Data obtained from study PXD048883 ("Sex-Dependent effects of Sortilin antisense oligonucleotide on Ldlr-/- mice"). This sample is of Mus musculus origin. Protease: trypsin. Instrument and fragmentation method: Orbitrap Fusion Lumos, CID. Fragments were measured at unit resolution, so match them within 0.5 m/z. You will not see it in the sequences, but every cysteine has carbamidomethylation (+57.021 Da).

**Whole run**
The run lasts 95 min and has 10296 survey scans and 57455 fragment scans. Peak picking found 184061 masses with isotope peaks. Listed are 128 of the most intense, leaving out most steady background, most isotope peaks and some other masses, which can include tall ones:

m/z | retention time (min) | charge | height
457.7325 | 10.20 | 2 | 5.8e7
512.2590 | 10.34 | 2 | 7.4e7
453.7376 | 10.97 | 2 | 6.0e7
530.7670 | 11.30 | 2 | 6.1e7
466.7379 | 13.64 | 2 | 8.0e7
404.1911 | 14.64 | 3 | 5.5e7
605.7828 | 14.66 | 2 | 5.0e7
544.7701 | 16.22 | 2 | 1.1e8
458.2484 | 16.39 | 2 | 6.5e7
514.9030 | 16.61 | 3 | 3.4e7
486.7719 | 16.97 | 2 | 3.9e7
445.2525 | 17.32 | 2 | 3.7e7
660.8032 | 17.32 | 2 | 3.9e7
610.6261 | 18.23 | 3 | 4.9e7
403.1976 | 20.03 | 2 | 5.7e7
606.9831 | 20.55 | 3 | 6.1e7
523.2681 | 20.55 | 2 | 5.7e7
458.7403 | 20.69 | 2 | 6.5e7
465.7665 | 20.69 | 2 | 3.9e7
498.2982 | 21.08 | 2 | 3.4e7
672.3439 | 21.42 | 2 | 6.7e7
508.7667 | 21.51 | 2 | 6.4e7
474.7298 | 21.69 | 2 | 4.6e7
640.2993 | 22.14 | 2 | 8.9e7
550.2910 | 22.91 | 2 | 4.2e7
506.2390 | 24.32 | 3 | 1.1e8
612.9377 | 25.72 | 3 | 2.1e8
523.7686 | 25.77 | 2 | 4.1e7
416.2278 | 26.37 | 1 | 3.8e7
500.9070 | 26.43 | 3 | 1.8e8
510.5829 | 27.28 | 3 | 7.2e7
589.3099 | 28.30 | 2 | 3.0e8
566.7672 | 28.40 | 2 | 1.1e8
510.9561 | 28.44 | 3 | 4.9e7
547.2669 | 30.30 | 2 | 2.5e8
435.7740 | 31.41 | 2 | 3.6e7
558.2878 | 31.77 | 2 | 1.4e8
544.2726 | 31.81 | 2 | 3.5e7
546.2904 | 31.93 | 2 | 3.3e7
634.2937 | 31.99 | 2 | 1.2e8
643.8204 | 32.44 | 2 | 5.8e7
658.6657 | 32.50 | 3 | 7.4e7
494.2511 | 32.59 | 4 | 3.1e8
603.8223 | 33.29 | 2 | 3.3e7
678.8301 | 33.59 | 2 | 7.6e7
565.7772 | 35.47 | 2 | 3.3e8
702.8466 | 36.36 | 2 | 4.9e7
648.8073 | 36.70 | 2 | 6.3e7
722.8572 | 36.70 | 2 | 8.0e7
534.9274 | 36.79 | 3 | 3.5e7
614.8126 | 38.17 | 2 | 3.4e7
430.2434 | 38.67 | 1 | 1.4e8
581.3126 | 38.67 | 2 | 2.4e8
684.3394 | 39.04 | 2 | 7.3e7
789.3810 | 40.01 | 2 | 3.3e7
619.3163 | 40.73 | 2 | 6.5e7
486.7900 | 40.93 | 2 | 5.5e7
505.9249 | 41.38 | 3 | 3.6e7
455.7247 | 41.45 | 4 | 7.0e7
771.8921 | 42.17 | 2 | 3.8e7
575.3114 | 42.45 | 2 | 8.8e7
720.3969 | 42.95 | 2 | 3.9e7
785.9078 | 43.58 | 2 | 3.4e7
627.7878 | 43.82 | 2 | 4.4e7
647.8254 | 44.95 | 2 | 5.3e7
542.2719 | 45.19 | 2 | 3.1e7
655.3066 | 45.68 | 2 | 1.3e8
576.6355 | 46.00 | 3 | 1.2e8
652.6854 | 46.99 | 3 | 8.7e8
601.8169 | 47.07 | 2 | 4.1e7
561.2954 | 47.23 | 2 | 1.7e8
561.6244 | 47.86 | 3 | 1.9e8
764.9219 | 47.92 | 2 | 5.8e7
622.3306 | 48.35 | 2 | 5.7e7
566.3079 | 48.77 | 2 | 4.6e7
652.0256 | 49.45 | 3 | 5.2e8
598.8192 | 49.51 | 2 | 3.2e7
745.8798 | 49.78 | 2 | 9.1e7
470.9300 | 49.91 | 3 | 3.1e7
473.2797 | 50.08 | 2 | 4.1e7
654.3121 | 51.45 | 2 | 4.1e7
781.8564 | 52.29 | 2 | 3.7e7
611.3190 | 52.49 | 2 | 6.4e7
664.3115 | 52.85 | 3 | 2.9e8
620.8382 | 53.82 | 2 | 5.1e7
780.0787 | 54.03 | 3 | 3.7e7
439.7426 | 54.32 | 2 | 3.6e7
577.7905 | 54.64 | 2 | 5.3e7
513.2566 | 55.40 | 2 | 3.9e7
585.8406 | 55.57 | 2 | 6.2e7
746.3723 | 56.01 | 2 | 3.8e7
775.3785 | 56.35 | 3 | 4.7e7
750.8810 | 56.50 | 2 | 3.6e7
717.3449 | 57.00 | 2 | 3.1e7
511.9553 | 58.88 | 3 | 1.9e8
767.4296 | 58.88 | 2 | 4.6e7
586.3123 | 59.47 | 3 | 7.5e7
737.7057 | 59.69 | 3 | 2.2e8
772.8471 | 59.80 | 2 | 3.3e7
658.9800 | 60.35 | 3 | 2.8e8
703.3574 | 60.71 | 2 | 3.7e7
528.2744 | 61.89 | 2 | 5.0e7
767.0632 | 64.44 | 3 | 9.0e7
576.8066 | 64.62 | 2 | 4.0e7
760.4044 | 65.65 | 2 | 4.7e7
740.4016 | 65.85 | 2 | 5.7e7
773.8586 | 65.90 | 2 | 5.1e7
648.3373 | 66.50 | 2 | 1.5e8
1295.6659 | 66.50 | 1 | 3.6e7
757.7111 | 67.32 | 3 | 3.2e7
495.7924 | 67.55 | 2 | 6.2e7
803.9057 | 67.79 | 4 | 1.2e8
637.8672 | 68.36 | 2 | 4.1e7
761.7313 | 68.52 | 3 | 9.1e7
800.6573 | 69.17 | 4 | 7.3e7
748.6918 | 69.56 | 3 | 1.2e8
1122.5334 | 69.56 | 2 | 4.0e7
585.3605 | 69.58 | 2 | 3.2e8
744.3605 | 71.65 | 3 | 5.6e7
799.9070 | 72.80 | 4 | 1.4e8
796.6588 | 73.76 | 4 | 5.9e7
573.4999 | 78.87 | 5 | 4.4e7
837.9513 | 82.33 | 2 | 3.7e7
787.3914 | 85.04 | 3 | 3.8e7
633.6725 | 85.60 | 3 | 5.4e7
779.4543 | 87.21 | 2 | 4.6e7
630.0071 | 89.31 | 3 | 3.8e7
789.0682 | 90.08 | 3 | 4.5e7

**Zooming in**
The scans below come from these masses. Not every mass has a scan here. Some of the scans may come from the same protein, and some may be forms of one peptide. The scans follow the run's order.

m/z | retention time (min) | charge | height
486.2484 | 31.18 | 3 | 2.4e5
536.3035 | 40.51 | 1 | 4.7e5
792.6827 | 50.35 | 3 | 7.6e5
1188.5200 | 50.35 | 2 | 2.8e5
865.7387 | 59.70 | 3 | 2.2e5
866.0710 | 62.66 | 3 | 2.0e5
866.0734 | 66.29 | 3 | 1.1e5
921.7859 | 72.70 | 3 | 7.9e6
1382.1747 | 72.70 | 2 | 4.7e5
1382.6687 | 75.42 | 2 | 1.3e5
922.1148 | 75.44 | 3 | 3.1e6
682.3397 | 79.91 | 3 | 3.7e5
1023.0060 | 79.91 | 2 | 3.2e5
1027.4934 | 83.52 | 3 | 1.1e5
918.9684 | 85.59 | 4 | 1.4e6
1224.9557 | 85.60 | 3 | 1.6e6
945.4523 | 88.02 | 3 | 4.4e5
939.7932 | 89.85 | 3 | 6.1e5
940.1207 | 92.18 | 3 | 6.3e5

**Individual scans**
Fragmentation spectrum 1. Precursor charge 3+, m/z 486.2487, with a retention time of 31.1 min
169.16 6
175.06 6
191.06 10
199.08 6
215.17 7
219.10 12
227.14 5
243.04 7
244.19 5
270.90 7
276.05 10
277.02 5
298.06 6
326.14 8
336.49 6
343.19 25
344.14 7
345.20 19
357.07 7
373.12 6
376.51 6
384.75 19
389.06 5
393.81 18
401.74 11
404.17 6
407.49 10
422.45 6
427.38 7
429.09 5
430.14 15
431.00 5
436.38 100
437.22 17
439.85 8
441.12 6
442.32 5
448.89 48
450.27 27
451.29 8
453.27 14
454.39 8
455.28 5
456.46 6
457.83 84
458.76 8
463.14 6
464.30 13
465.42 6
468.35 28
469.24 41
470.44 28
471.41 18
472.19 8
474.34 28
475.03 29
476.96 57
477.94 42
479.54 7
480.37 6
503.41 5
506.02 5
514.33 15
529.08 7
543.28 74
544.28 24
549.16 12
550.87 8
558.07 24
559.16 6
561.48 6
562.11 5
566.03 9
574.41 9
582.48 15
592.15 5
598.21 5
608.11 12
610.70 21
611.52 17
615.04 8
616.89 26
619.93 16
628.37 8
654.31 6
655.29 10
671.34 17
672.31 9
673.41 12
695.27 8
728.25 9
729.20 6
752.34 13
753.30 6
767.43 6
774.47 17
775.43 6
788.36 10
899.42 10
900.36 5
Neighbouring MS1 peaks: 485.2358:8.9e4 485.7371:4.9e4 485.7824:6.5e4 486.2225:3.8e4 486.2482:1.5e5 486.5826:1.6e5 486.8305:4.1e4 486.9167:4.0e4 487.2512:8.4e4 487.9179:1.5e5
Candidate peptides:
- AFGPGLQGGNAGSPAR: 0.99
Matched peaks: y1 = 175.06 | a2 = 191.06 | b2 = 219.10 | b3 = 276.05 | y3-NH3 = 326.14 | y3 = 343.19 | b4 = 373.12 | y4 or b5 = 430.14 | y10-H2O^2+ = 448.89 | b10^2+ = 450.27 | y10^2+ = 457.83 | y5-H2O = 469.24 | b11-H2O^2+ = 476.96 | y11^2+ or b12^2+ = 514.33 | b6 = 543.28 | b6 isotope = 544.28 | b13^2+ or y6 = 558.07 | y14^2+ = 619.93 | y7-NH3 = 655.29 | b7 = 671.34 | b8 = 728.25 | b10 = 899.42 | b10 isotope = 900.36

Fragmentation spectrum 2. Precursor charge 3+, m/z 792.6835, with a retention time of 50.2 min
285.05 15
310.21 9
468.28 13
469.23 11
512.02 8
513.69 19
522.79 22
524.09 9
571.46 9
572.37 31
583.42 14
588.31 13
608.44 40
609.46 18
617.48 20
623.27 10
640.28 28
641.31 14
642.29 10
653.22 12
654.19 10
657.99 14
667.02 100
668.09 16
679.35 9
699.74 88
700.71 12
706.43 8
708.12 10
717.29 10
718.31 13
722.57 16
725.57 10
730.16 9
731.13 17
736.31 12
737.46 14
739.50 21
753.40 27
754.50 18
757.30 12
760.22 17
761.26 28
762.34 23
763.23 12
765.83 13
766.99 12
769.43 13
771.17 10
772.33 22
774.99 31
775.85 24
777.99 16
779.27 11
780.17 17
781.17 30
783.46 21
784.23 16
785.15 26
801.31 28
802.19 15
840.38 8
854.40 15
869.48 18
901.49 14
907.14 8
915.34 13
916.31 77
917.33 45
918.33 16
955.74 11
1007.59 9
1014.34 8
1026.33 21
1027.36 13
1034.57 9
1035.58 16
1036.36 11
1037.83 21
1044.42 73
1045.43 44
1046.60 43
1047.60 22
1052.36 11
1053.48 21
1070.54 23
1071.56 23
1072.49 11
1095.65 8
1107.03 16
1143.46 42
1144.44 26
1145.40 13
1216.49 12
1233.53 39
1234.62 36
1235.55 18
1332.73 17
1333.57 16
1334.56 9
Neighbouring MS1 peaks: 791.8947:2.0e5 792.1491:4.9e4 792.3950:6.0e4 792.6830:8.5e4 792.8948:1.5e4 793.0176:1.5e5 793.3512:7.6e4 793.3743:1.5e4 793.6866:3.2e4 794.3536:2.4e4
Candidate peptides: no peptide assigned

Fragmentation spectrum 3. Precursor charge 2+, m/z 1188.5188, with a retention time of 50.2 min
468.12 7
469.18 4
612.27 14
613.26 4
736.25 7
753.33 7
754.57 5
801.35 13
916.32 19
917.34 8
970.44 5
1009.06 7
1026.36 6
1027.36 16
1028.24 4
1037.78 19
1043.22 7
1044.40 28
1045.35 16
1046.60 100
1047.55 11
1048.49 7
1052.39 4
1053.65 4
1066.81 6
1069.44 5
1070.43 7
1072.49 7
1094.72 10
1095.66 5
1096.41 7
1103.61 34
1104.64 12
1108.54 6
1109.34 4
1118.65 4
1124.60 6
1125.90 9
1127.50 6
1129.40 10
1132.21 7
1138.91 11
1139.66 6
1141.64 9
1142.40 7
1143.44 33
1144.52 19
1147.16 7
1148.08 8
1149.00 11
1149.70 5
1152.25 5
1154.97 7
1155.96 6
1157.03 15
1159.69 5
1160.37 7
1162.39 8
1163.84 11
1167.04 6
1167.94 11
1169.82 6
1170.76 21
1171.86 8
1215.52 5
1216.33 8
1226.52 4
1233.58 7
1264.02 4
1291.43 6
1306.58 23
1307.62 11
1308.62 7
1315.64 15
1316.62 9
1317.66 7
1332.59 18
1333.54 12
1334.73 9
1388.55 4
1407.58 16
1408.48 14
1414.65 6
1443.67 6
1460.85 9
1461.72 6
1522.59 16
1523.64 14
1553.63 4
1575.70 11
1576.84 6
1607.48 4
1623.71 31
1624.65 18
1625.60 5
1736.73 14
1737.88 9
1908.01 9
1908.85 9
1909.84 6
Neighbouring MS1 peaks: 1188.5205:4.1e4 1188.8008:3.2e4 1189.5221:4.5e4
Candidate peptides: unassigned

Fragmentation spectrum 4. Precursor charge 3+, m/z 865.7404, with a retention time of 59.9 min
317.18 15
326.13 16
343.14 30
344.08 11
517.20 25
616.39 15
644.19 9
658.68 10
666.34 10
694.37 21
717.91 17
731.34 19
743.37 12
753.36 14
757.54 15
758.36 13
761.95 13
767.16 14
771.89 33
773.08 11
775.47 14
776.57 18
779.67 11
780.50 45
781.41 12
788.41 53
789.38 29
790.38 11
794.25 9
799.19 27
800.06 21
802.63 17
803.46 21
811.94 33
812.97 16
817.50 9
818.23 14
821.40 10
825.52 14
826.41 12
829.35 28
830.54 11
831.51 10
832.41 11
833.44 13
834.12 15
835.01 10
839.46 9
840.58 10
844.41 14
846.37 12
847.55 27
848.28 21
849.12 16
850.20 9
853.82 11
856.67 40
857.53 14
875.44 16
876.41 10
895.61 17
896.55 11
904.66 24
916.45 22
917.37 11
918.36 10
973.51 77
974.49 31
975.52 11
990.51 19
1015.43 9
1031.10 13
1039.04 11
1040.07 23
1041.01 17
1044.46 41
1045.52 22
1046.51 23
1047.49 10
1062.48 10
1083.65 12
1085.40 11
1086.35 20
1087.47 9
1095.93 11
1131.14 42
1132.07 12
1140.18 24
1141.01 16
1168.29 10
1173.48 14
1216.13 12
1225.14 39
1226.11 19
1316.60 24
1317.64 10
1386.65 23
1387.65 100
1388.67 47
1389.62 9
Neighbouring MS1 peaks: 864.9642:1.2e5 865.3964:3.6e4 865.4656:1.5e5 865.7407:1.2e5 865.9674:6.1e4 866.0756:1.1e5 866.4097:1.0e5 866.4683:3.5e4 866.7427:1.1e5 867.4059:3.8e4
Candidate peptides:
- AHEPTYFTVDCTEAGQGDVSIGIK: 0.99
Matched peaks: y3 = 317.18 | y6 = 616.39 | y14^2+ = 717.91 | y7 = 731.34 | y15^2+ = 775.47 | b13^2+ = 776.57 | y8 = 788.41 | y8 isotope = 789.38 | b14^2+ = 811.94 | b15^2+ = 840.58 | b7 = 846.37 | y17^2+ = 875.44 | y9 = 916.45 | y9 isotope = 917.37 | y10 = 973.51 | y10 isotope = 974.49 | b18^2+ = 990.51 | b19^2+ = 1040.07 | y11 = 1044.46 | y11 isotope = 1045.52 | b9 = 1046.51 | b9 isotope = 1047.49 | b20^2+ = 1083.65 | b21-H2O^2+ = 1131.14 | b21^2+ = 1140.18 | b23^2+ = 1225.14

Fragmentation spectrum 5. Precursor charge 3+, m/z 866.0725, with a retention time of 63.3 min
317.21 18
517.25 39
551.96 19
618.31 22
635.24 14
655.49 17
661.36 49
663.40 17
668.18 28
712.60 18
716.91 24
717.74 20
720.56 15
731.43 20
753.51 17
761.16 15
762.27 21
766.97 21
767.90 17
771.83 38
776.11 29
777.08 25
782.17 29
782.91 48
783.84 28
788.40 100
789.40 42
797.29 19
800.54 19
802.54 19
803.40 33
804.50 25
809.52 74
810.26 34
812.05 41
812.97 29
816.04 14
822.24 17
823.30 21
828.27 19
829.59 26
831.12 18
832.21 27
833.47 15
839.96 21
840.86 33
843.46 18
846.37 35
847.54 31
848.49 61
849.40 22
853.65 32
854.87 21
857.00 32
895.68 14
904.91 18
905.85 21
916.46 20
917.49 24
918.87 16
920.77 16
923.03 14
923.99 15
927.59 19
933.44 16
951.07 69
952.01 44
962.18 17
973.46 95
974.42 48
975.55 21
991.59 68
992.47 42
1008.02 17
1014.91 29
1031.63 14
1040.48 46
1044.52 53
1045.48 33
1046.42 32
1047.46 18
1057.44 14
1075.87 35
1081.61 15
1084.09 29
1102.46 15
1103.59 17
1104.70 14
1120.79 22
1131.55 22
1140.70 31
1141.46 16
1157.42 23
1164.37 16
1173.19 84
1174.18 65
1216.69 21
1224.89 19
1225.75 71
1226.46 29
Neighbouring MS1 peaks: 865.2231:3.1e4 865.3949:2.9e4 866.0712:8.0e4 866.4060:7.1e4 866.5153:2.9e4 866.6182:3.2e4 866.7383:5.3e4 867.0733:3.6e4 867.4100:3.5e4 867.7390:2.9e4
Candidate peptides:
- AHEPTYFTVDCTEAGQ(deam)GDVSIGIK: 0.30
- AHEPTYFTVDCTEAGQGDVSIGIK via the M+1 peak: 0.15
Either deamidation, or the instrument picked a heavier isotope.
Matched peaks, taking the likeliest candidate: y3 = 317.21 | y5 = 517.25 | b11^2+ = 661.36 | y7 = 731.43 | y15^2+ or b13^2+ = 776.11 | y8 = 788.40 | y8 isotope = 789.40 | b14^2+ = 812.05 | b7-H2O = 828.27 | b7 = 846.37 | b16^2+ = 904.91 | y9 = 917.49 | b17^2+ = 933.44 | y10 = 974.42 | y10 isotope = 975.55 | b19^2+ = 1040.48 | y11 = 1045.48 | y20^2+ = 1081.61 | b20^2+ = 1084.09 | b21^2+ = 1140.70 | b23^2+ = 1225.75

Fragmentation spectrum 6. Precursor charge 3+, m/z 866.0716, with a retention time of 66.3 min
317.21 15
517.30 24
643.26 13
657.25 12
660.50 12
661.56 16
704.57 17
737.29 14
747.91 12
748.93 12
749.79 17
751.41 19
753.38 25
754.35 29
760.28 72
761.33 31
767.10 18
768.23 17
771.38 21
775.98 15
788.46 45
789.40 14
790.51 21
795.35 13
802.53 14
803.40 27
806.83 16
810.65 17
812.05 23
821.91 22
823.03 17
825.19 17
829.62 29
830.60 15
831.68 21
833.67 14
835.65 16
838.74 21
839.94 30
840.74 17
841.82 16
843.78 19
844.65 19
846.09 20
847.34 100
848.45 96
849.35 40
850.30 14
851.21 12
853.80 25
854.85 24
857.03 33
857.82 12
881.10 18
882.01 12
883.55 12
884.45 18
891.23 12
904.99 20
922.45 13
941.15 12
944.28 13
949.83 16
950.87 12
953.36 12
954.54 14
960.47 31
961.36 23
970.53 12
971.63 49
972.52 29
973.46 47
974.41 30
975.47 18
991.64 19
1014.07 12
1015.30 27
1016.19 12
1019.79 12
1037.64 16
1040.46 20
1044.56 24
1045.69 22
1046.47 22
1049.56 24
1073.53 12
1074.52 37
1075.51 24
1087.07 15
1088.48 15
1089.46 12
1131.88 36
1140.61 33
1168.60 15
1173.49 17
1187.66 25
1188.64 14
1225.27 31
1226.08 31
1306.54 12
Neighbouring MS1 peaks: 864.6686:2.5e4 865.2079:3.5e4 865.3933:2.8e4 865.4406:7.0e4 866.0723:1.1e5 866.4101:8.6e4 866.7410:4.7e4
Candidate peptides:
- AHEPTYFTVDCTEAGQGDVSIGIK via the M+1 peak: 0.25
- AHEPTYFTVDCTEAGQ(deam)GDVSIGIK: 0.25
Either deamidation, or the instrument picked a heavier isotope.
Matched peaks, taking the likeliest candidate: y3 = 317.21 | y5 = 517.30 | y8 = 788.46 | y8 isotope = 789.40 | b14^2+ = 812.05 | y16^2+ = 825.19 | y10 = 973.46 | y10 isotope = 974.41 | y11 = 1044.56 | b20-H2O^2+ = 1074.52 | b22^2+ = 1168.60 | y12 = 1173.49 | b23^2+ = 1225.27

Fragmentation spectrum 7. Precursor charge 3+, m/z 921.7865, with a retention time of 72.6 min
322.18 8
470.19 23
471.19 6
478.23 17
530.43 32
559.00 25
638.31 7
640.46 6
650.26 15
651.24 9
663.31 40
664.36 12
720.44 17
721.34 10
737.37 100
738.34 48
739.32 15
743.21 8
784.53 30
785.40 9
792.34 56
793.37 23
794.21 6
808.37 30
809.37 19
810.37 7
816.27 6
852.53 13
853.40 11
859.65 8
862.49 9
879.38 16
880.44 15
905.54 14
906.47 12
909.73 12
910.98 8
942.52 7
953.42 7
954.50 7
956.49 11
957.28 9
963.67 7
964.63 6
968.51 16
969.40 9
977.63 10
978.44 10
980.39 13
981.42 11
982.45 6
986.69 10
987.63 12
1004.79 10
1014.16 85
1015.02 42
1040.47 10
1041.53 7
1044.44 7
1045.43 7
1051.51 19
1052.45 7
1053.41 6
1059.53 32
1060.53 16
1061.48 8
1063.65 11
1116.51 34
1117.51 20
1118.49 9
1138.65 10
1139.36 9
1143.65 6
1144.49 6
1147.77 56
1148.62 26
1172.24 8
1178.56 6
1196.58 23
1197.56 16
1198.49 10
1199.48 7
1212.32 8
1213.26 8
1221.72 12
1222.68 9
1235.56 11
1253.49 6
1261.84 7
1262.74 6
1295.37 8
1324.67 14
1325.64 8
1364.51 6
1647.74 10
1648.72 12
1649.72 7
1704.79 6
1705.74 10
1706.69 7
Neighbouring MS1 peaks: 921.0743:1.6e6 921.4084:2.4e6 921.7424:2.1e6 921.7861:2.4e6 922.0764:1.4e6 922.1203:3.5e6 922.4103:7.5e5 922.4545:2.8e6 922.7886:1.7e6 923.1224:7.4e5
Candidate peptides:
- LQVEPAVDTSGVQCYGPGIEGQGVFR: 0.99
Matched peaks: y2 = 322.18 | b4 = 470.19 | b4 isotope = 471.19 | y4 = 478.23 | y10^2+ = 530.43 | y11^2+ = 559.00 | b6 = 638.31 | y12^2+ = 640.46 | y6 = 663.31 | y6 isotope = 664.36 | y13^2+ or b7-NH3 = 720.44 | b7 = 737.37 | b7 isotope = 738.34 | y14^2+ = 784.53 | y7 = 792.34 | y7 isotope = 793.37 | y16^2+ = 862.49 | y8 = 905.54 | b9 = 953.42 | y18^2+ = 956.49 | b19-H2O^2+ = 977.63 | b19^2+ = 986.69 | y19^2+ = 1014.16 | b10 = 1040.47 | y10 = 1059.53 | y10 isotope = 1060.53 | y20^2+ = 1063.65 | y11 = 1116.51 | y11 isotope = 1117.51 | y22-H2O^2+ = 1138.65 | b22^2+ = 1143.65 | y22^2+ = 1147.77 | b23^2+ = 1172.24 | b12-H2O = 1178.56 | b12 = 1196.58 | b12 isotope = 1197.56 | b24^2+ = 1221.72 | y24^2+ = 1261.84 | b25^2+ = 1295.37 | b13 = 1324.67 | b15 = 1647.74 | y15-H2O = 1648.72 | b16 = 1704.79 | y16-H2O = 1705.74 | y16-H2O isotope = 1706.69

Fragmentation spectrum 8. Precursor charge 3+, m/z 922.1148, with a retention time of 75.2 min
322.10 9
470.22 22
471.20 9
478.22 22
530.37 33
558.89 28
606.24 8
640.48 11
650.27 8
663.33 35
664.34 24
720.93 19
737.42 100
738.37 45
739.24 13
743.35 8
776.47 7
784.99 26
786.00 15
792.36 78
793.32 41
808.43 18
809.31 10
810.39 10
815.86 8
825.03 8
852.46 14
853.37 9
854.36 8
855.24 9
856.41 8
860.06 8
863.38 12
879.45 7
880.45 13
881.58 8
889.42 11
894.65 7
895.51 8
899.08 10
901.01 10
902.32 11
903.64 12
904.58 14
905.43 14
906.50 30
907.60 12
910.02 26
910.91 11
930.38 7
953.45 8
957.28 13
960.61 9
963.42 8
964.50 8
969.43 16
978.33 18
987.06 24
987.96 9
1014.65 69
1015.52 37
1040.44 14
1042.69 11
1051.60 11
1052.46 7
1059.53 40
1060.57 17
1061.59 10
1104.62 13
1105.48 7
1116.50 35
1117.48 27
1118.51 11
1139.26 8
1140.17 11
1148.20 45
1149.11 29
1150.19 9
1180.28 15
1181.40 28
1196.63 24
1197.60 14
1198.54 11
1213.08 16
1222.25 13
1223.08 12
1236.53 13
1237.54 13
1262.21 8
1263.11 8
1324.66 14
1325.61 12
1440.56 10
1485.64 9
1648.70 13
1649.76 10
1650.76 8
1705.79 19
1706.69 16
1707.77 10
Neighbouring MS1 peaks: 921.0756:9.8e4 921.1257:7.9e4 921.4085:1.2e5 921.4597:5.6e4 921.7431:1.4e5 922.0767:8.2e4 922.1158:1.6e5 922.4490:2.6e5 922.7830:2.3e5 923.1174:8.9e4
Relative to scan 7, this peptide measures about 0.98 Da heavier. Shared peaks include that scan's y10^2+, y11, y11^2+, y12^2+, y14^2+, y19^2+, y22^2+ and y24^2+.
Candidate peptides:
- LQVEPAVDTSGVQ(deam)CYGPGIEGQGVFR: 0.98
Matched peaks: y2 = 322.10 | b4 = 470.22 | b4 isotope = 471.20 | y4 = 478.22 | y10^2+ = 530.37 | y11^2+ = 558.89 | y5 = 606.24 | y12^2+ = 640.48 | y6 = 663.33 | b7 = 737.42 | b7 isotope = 738.37 | b14^2+ = 743.35 | y14^2+ = 784.99 | y7 = 792.36 | y7 isotope = 793.32 | b15-H2O^2+ = 815.86 | b15^2+ = 825.03 | b8 = 852.46 | y16^2+ = 863.38 | y8 = 905.43 | y17^2+ = 906.50 | b18^2+ = 930.38 | b9 = 953.45 | b19^2+ = 987.06 | y19^2+ = 1014.65 | b10 = 1040.44 | b20^2+ = 1051.60 | y10 = 1059.53 | y10 isotope = 1060.57 | y11 = 1116.50 | y11 isotope = 1117.48 | y22^2+ = 1148.20 | b12 = 1196.63 | b12 isotope = 1197.60 | b24^2+ = 1222.25 | y24^2+ = 1262.21 | b14 = 1485.64 | b15 = 1648.70 | b15 isotope = 1649.76 | b16 = 1705.79 | b16 isotope = 1706.69

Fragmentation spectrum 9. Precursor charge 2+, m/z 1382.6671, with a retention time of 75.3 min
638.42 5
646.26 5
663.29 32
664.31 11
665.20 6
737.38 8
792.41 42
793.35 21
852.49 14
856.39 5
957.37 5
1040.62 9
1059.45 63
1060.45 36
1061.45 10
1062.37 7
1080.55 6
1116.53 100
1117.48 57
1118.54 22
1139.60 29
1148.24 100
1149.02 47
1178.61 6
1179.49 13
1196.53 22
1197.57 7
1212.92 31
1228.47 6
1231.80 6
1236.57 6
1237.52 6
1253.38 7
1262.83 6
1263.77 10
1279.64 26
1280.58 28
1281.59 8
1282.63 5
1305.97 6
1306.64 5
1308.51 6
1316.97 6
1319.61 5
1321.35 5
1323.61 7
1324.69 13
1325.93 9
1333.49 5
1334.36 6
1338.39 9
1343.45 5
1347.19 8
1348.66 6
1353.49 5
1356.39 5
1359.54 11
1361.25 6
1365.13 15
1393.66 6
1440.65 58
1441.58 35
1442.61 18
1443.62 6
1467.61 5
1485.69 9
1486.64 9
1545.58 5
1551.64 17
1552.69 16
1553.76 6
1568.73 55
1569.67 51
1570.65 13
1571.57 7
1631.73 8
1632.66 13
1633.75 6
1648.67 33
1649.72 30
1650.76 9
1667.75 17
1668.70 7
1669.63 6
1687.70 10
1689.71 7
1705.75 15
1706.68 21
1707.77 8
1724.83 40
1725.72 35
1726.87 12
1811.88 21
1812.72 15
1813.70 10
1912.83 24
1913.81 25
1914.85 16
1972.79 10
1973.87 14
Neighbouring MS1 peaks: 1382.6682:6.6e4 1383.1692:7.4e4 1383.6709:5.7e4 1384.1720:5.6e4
Candidate peptides: no confident match

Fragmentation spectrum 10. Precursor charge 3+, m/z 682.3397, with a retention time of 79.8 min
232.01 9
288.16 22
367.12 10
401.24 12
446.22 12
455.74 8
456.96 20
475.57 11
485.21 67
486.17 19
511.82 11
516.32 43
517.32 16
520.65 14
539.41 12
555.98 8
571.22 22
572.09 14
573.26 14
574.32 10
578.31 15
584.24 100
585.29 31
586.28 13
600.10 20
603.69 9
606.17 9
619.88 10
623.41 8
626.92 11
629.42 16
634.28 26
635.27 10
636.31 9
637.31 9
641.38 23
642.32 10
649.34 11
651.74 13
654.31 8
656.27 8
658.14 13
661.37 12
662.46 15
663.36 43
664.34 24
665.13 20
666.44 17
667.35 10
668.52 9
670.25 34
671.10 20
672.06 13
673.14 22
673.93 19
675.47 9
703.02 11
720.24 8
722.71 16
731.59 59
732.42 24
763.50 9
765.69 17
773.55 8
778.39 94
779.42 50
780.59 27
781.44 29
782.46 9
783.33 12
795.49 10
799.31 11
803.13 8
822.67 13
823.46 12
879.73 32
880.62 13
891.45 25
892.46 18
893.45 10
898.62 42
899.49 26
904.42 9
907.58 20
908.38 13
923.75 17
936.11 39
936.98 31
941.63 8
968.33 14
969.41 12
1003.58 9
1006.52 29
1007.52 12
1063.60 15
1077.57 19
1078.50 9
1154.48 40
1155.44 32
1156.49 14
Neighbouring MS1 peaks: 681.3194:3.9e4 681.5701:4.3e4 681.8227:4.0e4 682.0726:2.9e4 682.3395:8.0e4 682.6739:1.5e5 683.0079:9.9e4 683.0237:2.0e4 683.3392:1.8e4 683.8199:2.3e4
Candidate peptides:
- CAPGVVGPTEADIDFDIIR: 0.99
Matched peaks: b2 = 232.01 | y2 = 288.16 | y3 = 401.24 | b5 = 485.21 | b5 isotope = 486.17 | y4 = 516.32 | y4 isotope = 517.32 | y9^2+ = 539.41 | b6 = 584.24 | b6 isotope = 585.29 | y10^2+ = 603.69 | b13^2+ = 634.28 | b7 = 641.38 | b7 isotope = 642.32 | y11^2+ = 654.31 | y5 = 663.36 | y5 isotope = 664.34 | y12^2+ = 703.02 | y13^2+ = 731.59 | y6 = 778.39 | y6 isotope = 779.42 | b17^2+ = 879.73 | y7 = 891.45 | y17^2+ = 907.58 | b18^2+ = 936.11 | y8 = 1006.52 | y8 isotope = 1007.52 | y9 = 1077.57 | y9 isotope = 1078.50 | b12 = 1154.48 | b12 isotope = 1155.44

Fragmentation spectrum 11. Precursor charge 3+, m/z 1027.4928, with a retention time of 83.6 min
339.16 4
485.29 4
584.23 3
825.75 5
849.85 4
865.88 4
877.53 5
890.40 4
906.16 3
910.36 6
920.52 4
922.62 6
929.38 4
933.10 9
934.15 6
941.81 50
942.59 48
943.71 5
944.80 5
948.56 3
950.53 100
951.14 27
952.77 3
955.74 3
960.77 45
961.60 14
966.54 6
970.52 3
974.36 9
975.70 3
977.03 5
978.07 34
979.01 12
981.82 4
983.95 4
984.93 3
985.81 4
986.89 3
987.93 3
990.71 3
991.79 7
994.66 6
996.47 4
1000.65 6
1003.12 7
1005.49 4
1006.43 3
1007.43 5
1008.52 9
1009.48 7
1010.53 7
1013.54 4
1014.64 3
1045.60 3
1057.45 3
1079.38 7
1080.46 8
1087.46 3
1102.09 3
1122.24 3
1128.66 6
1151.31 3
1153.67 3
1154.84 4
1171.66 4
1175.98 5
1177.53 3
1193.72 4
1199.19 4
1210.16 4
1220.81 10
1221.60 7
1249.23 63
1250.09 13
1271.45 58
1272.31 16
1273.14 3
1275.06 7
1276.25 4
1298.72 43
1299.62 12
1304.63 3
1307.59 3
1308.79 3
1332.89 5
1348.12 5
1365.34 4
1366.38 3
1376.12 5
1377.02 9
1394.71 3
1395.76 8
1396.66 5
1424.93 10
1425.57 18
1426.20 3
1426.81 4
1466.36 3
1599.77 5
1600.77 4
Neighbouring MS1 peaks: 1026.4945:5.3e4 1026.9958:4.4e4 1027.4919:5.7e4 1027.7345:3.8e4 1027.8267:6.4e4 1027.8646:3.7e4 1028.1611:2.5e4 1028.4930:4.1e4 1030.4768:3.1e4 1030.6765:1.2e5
Compared with scan 10, this peptide measures about 1035.46 Da heavier. The peaks in common include scan 10's b5 and b6. Moved by the same mass, divided by the ion's charge: that scan's y12^2+ to 1220.81 (y21^2+ here), y13^2+ to 1249.23 (y22^2+ here), y17^2+ to 1425.57 (y26^2+ here).
Candidate peptides:
- CAPGVVGPTEADIDFDIIRNDN(deam)DTFTVK: 0.60
- CAPGVVGPTEADIDFDIIRN(deam)DNDTFTVK: 0.10
Same sequence; the site is what is uncertain.
Matched peaks, taking the likeliest candidate: b5 = 485.29 | b6 = 584.23 | y26^3+ or b10-H2O = 950.53 | y27^3+ = 974.36 | b21^2+ = 1128.66 | y21^2+ = 1220.81 | y22^2+ = 1249.23 | y23^2+ = 1298.72 | y24^2+ = 1348.12 | y25^2+ = 1377.02 | y26^2+ = 1425.57

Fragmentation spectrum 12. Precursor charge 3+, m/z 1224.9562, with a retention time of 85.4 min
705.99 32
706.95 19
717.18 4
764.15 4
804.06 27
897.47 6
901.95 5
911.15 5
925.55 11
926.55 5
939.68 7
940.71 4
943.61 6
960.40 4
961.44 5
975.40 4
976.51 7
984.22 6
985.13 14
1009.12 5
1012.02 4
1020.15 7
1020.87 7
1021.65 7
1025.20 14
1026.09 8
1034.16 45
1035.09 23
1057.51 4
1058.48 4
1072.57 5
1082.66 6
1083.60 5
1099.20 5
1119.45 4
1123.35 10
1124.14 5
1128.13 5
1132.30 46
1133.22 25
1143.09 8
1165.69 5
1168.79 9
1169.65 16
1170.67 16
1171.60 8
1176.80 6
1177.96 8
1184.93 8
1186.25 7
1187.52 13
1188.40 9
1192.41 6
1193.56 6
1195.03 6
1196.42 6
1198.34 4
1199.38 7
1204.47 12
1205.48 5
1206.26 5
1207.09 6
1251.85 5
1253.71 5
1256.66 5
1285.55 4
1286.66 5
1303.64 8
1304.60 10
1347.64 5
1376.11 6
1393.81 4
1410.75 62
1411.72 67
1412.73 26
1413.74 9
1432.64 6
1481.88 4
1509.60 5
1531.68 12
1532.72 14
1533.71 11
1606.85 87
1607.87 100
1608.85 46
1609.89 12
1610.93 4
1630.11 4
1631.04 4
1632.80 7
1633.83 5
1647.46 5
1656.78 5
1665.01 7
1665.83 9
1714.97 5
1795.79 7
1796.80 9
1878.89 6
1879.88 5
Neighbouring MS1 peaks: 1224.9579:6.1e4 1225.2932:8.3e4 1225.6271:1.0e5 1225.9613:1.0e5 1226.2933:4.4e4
Candidate peptides:
- FVPREEGPYEVEVTYDGVPVPGSPFPLEAVAPTK: 0.90
Matched peaks: y14^2+ = 705.99 | y16^2+ = 804.06 | y9 = 925.55 | y9 isotope = 926.55 | y19^2+ = 939.68 | b18-H2O^2+ = 1025.20 | b18^2+ = 1034.16 | b9-H2O = 1057.51 | b9-NH3 = 1058.48 | y10 = 1072.57 | b19^2+ = 1082.66 | b20^2+ = 1132.30 | y11 = 1169.65 | b10-NH3 = 1187.52 | b10-NH3 isotope = 1188.40 | b10 = 1204.47 | b10 isotope = 1205.48 | y12 = 1256.66 | b11-H2O = 1285.55 | b11 = 1303.64 | y14 = 1410.75 | y14 isotope = 1411.72 | b12 = 1432.64 | b13 = 1531.68 | b13 isotope = 1532.72 | y16 = 1606.85 | y16 isotope = 1607.87 | b14 = 1632.80 | b14 isotope = 1633.83 | b15 = 1795.79 | b15 isotope = 1796.80

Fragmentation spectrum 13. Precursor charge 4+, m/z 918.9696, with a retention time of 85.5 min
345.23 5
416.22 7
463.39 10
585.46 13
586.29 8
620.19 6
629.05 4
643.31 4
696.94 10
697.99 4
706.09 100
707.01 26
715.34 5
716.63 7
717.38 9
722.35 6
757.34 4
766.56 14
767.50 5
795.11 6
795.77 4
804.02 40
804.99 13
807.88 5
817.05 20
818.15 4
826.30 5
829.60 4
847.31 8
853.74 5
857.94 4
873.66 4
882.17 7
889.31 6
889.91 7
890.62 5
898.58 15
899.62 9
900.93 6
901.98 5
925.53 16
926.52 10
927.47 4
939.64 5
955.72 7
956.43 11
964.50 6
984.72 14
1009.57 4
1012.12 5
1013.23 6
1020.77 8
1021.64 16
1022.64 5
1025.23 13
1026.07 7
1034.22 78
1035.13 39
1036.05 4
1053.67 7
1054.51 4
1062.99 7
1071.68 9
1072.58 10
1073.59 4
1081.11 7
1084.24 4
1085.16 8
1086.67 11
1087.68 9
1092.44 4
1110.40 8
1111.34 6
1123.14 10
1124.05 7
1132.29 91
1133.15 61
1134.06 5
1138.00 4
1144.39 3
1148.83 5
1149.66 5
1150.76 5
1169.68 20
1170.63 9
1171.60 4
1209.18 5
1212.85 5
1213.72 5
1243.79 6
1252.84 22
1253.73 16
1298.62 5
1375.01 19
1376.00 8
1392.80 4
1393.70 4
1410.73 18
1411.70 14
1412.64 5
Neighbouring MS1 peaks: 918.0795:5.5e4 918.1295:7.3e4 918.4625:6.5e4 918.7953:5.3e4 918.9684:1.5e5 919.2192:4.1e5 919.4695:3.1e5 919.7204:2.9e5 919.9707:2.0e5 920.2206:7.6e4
Same neutral mass as scan 12, at another charge and at about the same time. The peaks in common include that scan's b20^2+, y9, y10, y11, y14, y14^2+, y16^2+ and y19^2+.
Candidate peptides:
- FVPREEGPYEVEVTYDGVPVPGSPFPLEAVAPTK: 0.99
Matched peaks: y3 = 345.23 | y4 = 416.22 | y9^2+ = 463.39 | y11^2+ = 585.46 | y14^2+ = 706.09 | y7 = 715.34 | b13^2+ = 766.56 | y16^2+ = 804.02 | b14^2+ = 817.05 | y18^2+ = 882.17 | b15^2+ = 898.58 | y9 = 925.53 | y9 isotope = 926.52 | y19^2+ = 939.64 | b16^2+ = 956.43 | b17^2+ = 984.72 | b18-H2O^2+ = 1025.23 | b18^2+ = 1034.22 | y21^2+ = 1071.68 | y10 = 1072.58 | y10 isotope = 1073.59 | b20-H2O^2+ = 1123.14 | b20^2+ = 1132.29 | y11 = 1169.68 | y11 isotope = 1170.63 | b22^2+ = 1209.18 | b23^2+ = 1252.84 | b25^2+ = 1375.01 | y14-H2O = 1392.80 | y14 = 1410.73 | y14 isotope = 1411.70

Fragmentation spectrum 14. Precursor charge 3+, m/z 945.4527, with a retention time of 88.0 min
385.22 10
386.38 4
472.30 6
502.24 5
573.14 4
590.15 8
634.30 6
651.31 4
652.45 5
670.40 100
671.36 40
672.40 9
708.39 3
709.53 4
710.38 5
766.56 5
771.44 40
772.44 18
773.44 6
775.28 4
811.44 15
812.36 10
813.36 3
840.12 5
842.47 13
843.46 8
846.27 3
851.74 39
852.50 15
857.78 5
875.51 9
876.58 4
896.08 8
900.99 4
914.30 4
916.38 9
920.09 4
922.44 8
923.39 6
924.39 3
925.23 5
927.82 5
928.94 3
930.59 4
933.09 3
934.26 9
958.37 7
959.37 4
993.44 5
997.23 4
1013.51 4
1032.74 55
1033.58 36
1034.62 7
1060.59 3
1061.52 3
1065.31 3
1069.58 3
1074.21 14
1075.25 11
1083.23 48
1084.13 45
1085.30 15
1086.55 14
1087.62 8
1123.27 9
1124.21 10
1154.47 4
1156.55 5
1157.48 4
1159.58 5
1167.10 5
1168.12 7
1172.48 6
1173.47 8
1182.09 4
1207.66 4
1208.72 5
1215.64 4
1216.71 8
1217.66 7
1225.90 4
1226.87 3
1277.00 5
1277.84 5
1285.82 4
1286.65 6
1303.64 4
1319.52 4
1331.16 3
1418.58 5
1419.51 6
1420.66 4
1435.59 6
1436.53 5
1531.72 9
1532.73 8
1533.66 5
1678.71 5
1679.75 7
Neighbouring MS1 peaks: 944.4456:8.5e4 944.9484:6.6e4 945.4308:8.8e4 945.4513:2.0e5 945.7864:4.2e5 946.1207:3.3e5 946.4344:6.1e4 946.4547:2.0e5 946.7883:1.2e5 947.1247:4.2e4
Candidate peptides: unidentified

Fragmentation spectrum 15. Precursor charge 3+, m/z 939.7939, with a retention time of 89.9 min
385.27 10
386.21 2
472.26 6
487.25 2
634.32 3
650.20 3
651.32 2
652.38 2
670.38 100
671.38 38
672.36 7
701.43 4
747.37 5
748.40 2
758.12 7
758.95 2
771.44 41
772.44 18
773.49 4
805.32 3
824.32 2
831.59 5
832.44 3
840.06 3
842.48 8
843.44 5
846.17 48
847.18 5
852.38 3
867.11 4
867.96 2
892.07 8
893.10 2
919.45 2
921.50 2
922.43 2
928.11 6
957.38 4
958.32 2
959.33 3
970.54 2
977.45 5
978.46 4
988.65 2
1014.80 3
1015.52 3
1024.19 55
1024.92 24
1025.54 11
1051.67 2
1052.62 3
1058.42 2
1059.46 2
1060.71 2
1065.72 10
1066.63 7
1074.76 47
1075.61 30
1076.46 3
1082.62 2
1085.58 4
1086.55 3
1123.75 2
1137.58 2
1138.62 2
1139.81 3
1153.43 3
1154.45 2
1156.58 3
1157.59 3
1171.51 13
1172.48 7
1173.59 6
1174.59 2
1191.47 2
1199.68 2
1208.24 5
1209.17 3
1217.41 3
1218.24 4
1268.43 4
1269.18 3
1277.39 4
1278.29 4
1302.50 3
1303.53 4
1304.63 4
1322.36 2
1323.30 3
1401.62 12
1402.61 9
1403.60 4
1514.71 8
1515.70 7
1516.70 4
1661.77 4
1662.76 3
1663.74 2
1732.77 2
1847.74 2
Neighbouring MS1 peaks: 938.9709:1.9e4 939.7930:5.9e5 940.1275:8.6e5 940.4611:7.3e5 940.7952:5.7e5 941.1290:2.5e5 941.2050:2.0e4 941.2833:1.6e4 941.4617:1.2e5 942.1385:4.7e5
Candidate peptides:
- YTPCGAGSYTIMVLFADQATPTSPIR: 0.99
Matched peaks: y3 = 385.27 | y4 = 472.26 | b6 = 650.20 | y6 = 670.38 | y6 isotope = 671.38 | b13^2+ = 701.43 | y7 = 771.44 | y7 isotope = 772.44 | b15^2+ = 831.59 | y8 = 842.48 | y8 isotope = 843.44 | b9 = 957.38 | b9 isotope = 958.32 | y9 = 970.54 | b19^2+ = 1024.19 | b10 = 1058.42 | b20-H2O^2+ = 1065.72 | b20^2+ = 1074.76 | y10 = 1085.58 | y10 isotope = 1086.55 | y11 = 1156.58 | b11 = 1171.51 | b11 isotope = 1172.48 | b12 = 1302.50 | b13 = 1401.62 | b13 isotope = 1402.61 | b14 = 1514.71 | b15 = 1661.77 | b15 isotope = 1662.76 | b16 = 1732.77

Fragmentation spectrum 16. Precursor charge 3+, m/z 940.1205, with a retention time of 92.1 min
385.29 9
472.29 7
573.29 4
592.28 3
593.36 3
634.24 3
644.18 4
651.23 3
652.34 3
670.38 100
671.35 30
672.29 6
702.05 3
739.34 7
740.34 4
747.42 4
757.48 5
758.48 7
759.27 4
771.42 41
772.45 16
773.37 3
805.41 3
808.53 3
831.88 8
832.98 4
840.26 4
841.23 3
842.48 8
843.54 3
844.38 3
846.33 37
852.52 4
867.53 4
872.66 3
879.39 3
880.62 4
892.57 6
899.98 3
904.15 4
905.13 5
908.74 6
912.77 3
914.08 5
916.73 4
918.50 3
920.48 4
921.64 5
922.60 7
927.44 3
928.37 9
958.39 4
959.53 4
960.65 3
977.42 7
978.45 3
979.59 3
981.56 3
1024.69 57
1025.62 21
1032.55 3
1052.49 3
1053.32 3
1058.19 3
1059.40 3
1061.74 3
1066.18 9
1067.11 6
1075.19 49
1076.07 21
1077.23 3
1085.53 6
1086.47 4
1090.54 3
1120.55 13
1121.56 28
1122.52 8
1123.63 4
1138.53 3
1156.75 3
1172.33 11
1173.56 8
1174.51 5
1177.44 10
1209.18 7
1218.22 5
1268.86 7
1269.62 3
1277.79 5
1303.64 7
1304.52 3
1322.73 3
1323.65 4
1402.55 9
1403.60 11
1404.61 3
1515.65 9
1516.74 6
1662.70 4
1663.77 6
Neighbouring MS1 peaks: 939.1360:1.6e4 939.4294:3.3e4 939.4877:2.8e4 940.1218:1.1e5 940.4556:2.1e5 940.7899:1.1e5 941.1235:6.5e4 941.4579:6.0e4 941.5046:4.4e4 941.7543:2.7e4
Candidate peptides: unidentified

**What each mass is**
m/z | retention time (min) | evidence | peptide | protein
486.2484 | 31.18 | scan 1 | AFGPGLQGGNAGSPAR | Flna
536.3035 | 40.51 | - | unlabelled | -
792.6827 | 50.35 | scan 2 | unlabelled | -
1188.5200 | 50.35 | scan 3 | unlabelled | -
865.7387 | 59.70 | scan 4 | AHEPTYFTVDCTEAGQGDVSIGIK | Flna
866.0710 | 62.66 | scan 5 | AHEPTYFTVDCTEAGQ(deam)GDVSIGIK (only a guess) | Flna, if the peptide is right
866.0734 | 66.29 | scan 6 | AHEPTYFTVDCTEAGQGDVSIGIK via the M+1 peak (only a guess) | Flna, if the peptide is right
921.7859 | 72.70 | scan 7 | LQVEPAVDTSGVQCYGPGIEGQGVFR | Flna
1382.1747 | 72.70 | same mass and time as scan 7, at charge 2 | LQVEPAVDTSGVQCYGPGIEGQGVFR | Flna
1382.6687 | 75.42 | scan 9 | unlabelled | -
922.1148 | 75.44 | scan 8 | LQVEPAVDTSGVQ(deam)CYGPGIEGQGVFR | Flna
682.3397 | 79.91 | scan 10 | CAPGVVGPTEADIDFDIIR | Flna
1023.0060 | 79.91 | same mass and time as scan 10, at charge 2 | CAPGVVGPTEADIDFDIIR | Flna
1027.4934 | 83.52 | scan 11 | CAPGVVGPTEADIDFDIIRNDN(deam)DTFTVK (uncertain) | Flna, if the peptide is right
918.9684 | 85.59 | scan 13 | FVPREEGPYEVEVTYDGVPVPGSPFPLEAVAPTK | Flna
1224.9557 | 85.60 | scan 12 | FVPREEGPYEVEVTYDGVPVPGSPFPLEAVAPTK | Flna
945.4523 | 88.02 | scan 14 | unlabelled | -
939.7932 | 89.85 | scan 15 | YTPCGAGSYTIMVLFADQATPTSPIR | Flna
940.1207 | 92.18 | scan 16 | unlabelled | -

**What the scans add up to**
- Scans 1, 4, 7, 8, 10, 12, 13 and 15: 6 peptides of Filamin-A (Flna, Q8BTM8). These scans cover residues 786-828, 838-863, 1033-1066, 1072-1087 and 1247-1272 of its 2647 residues. Scans 5, 6 and 11 may belong here too.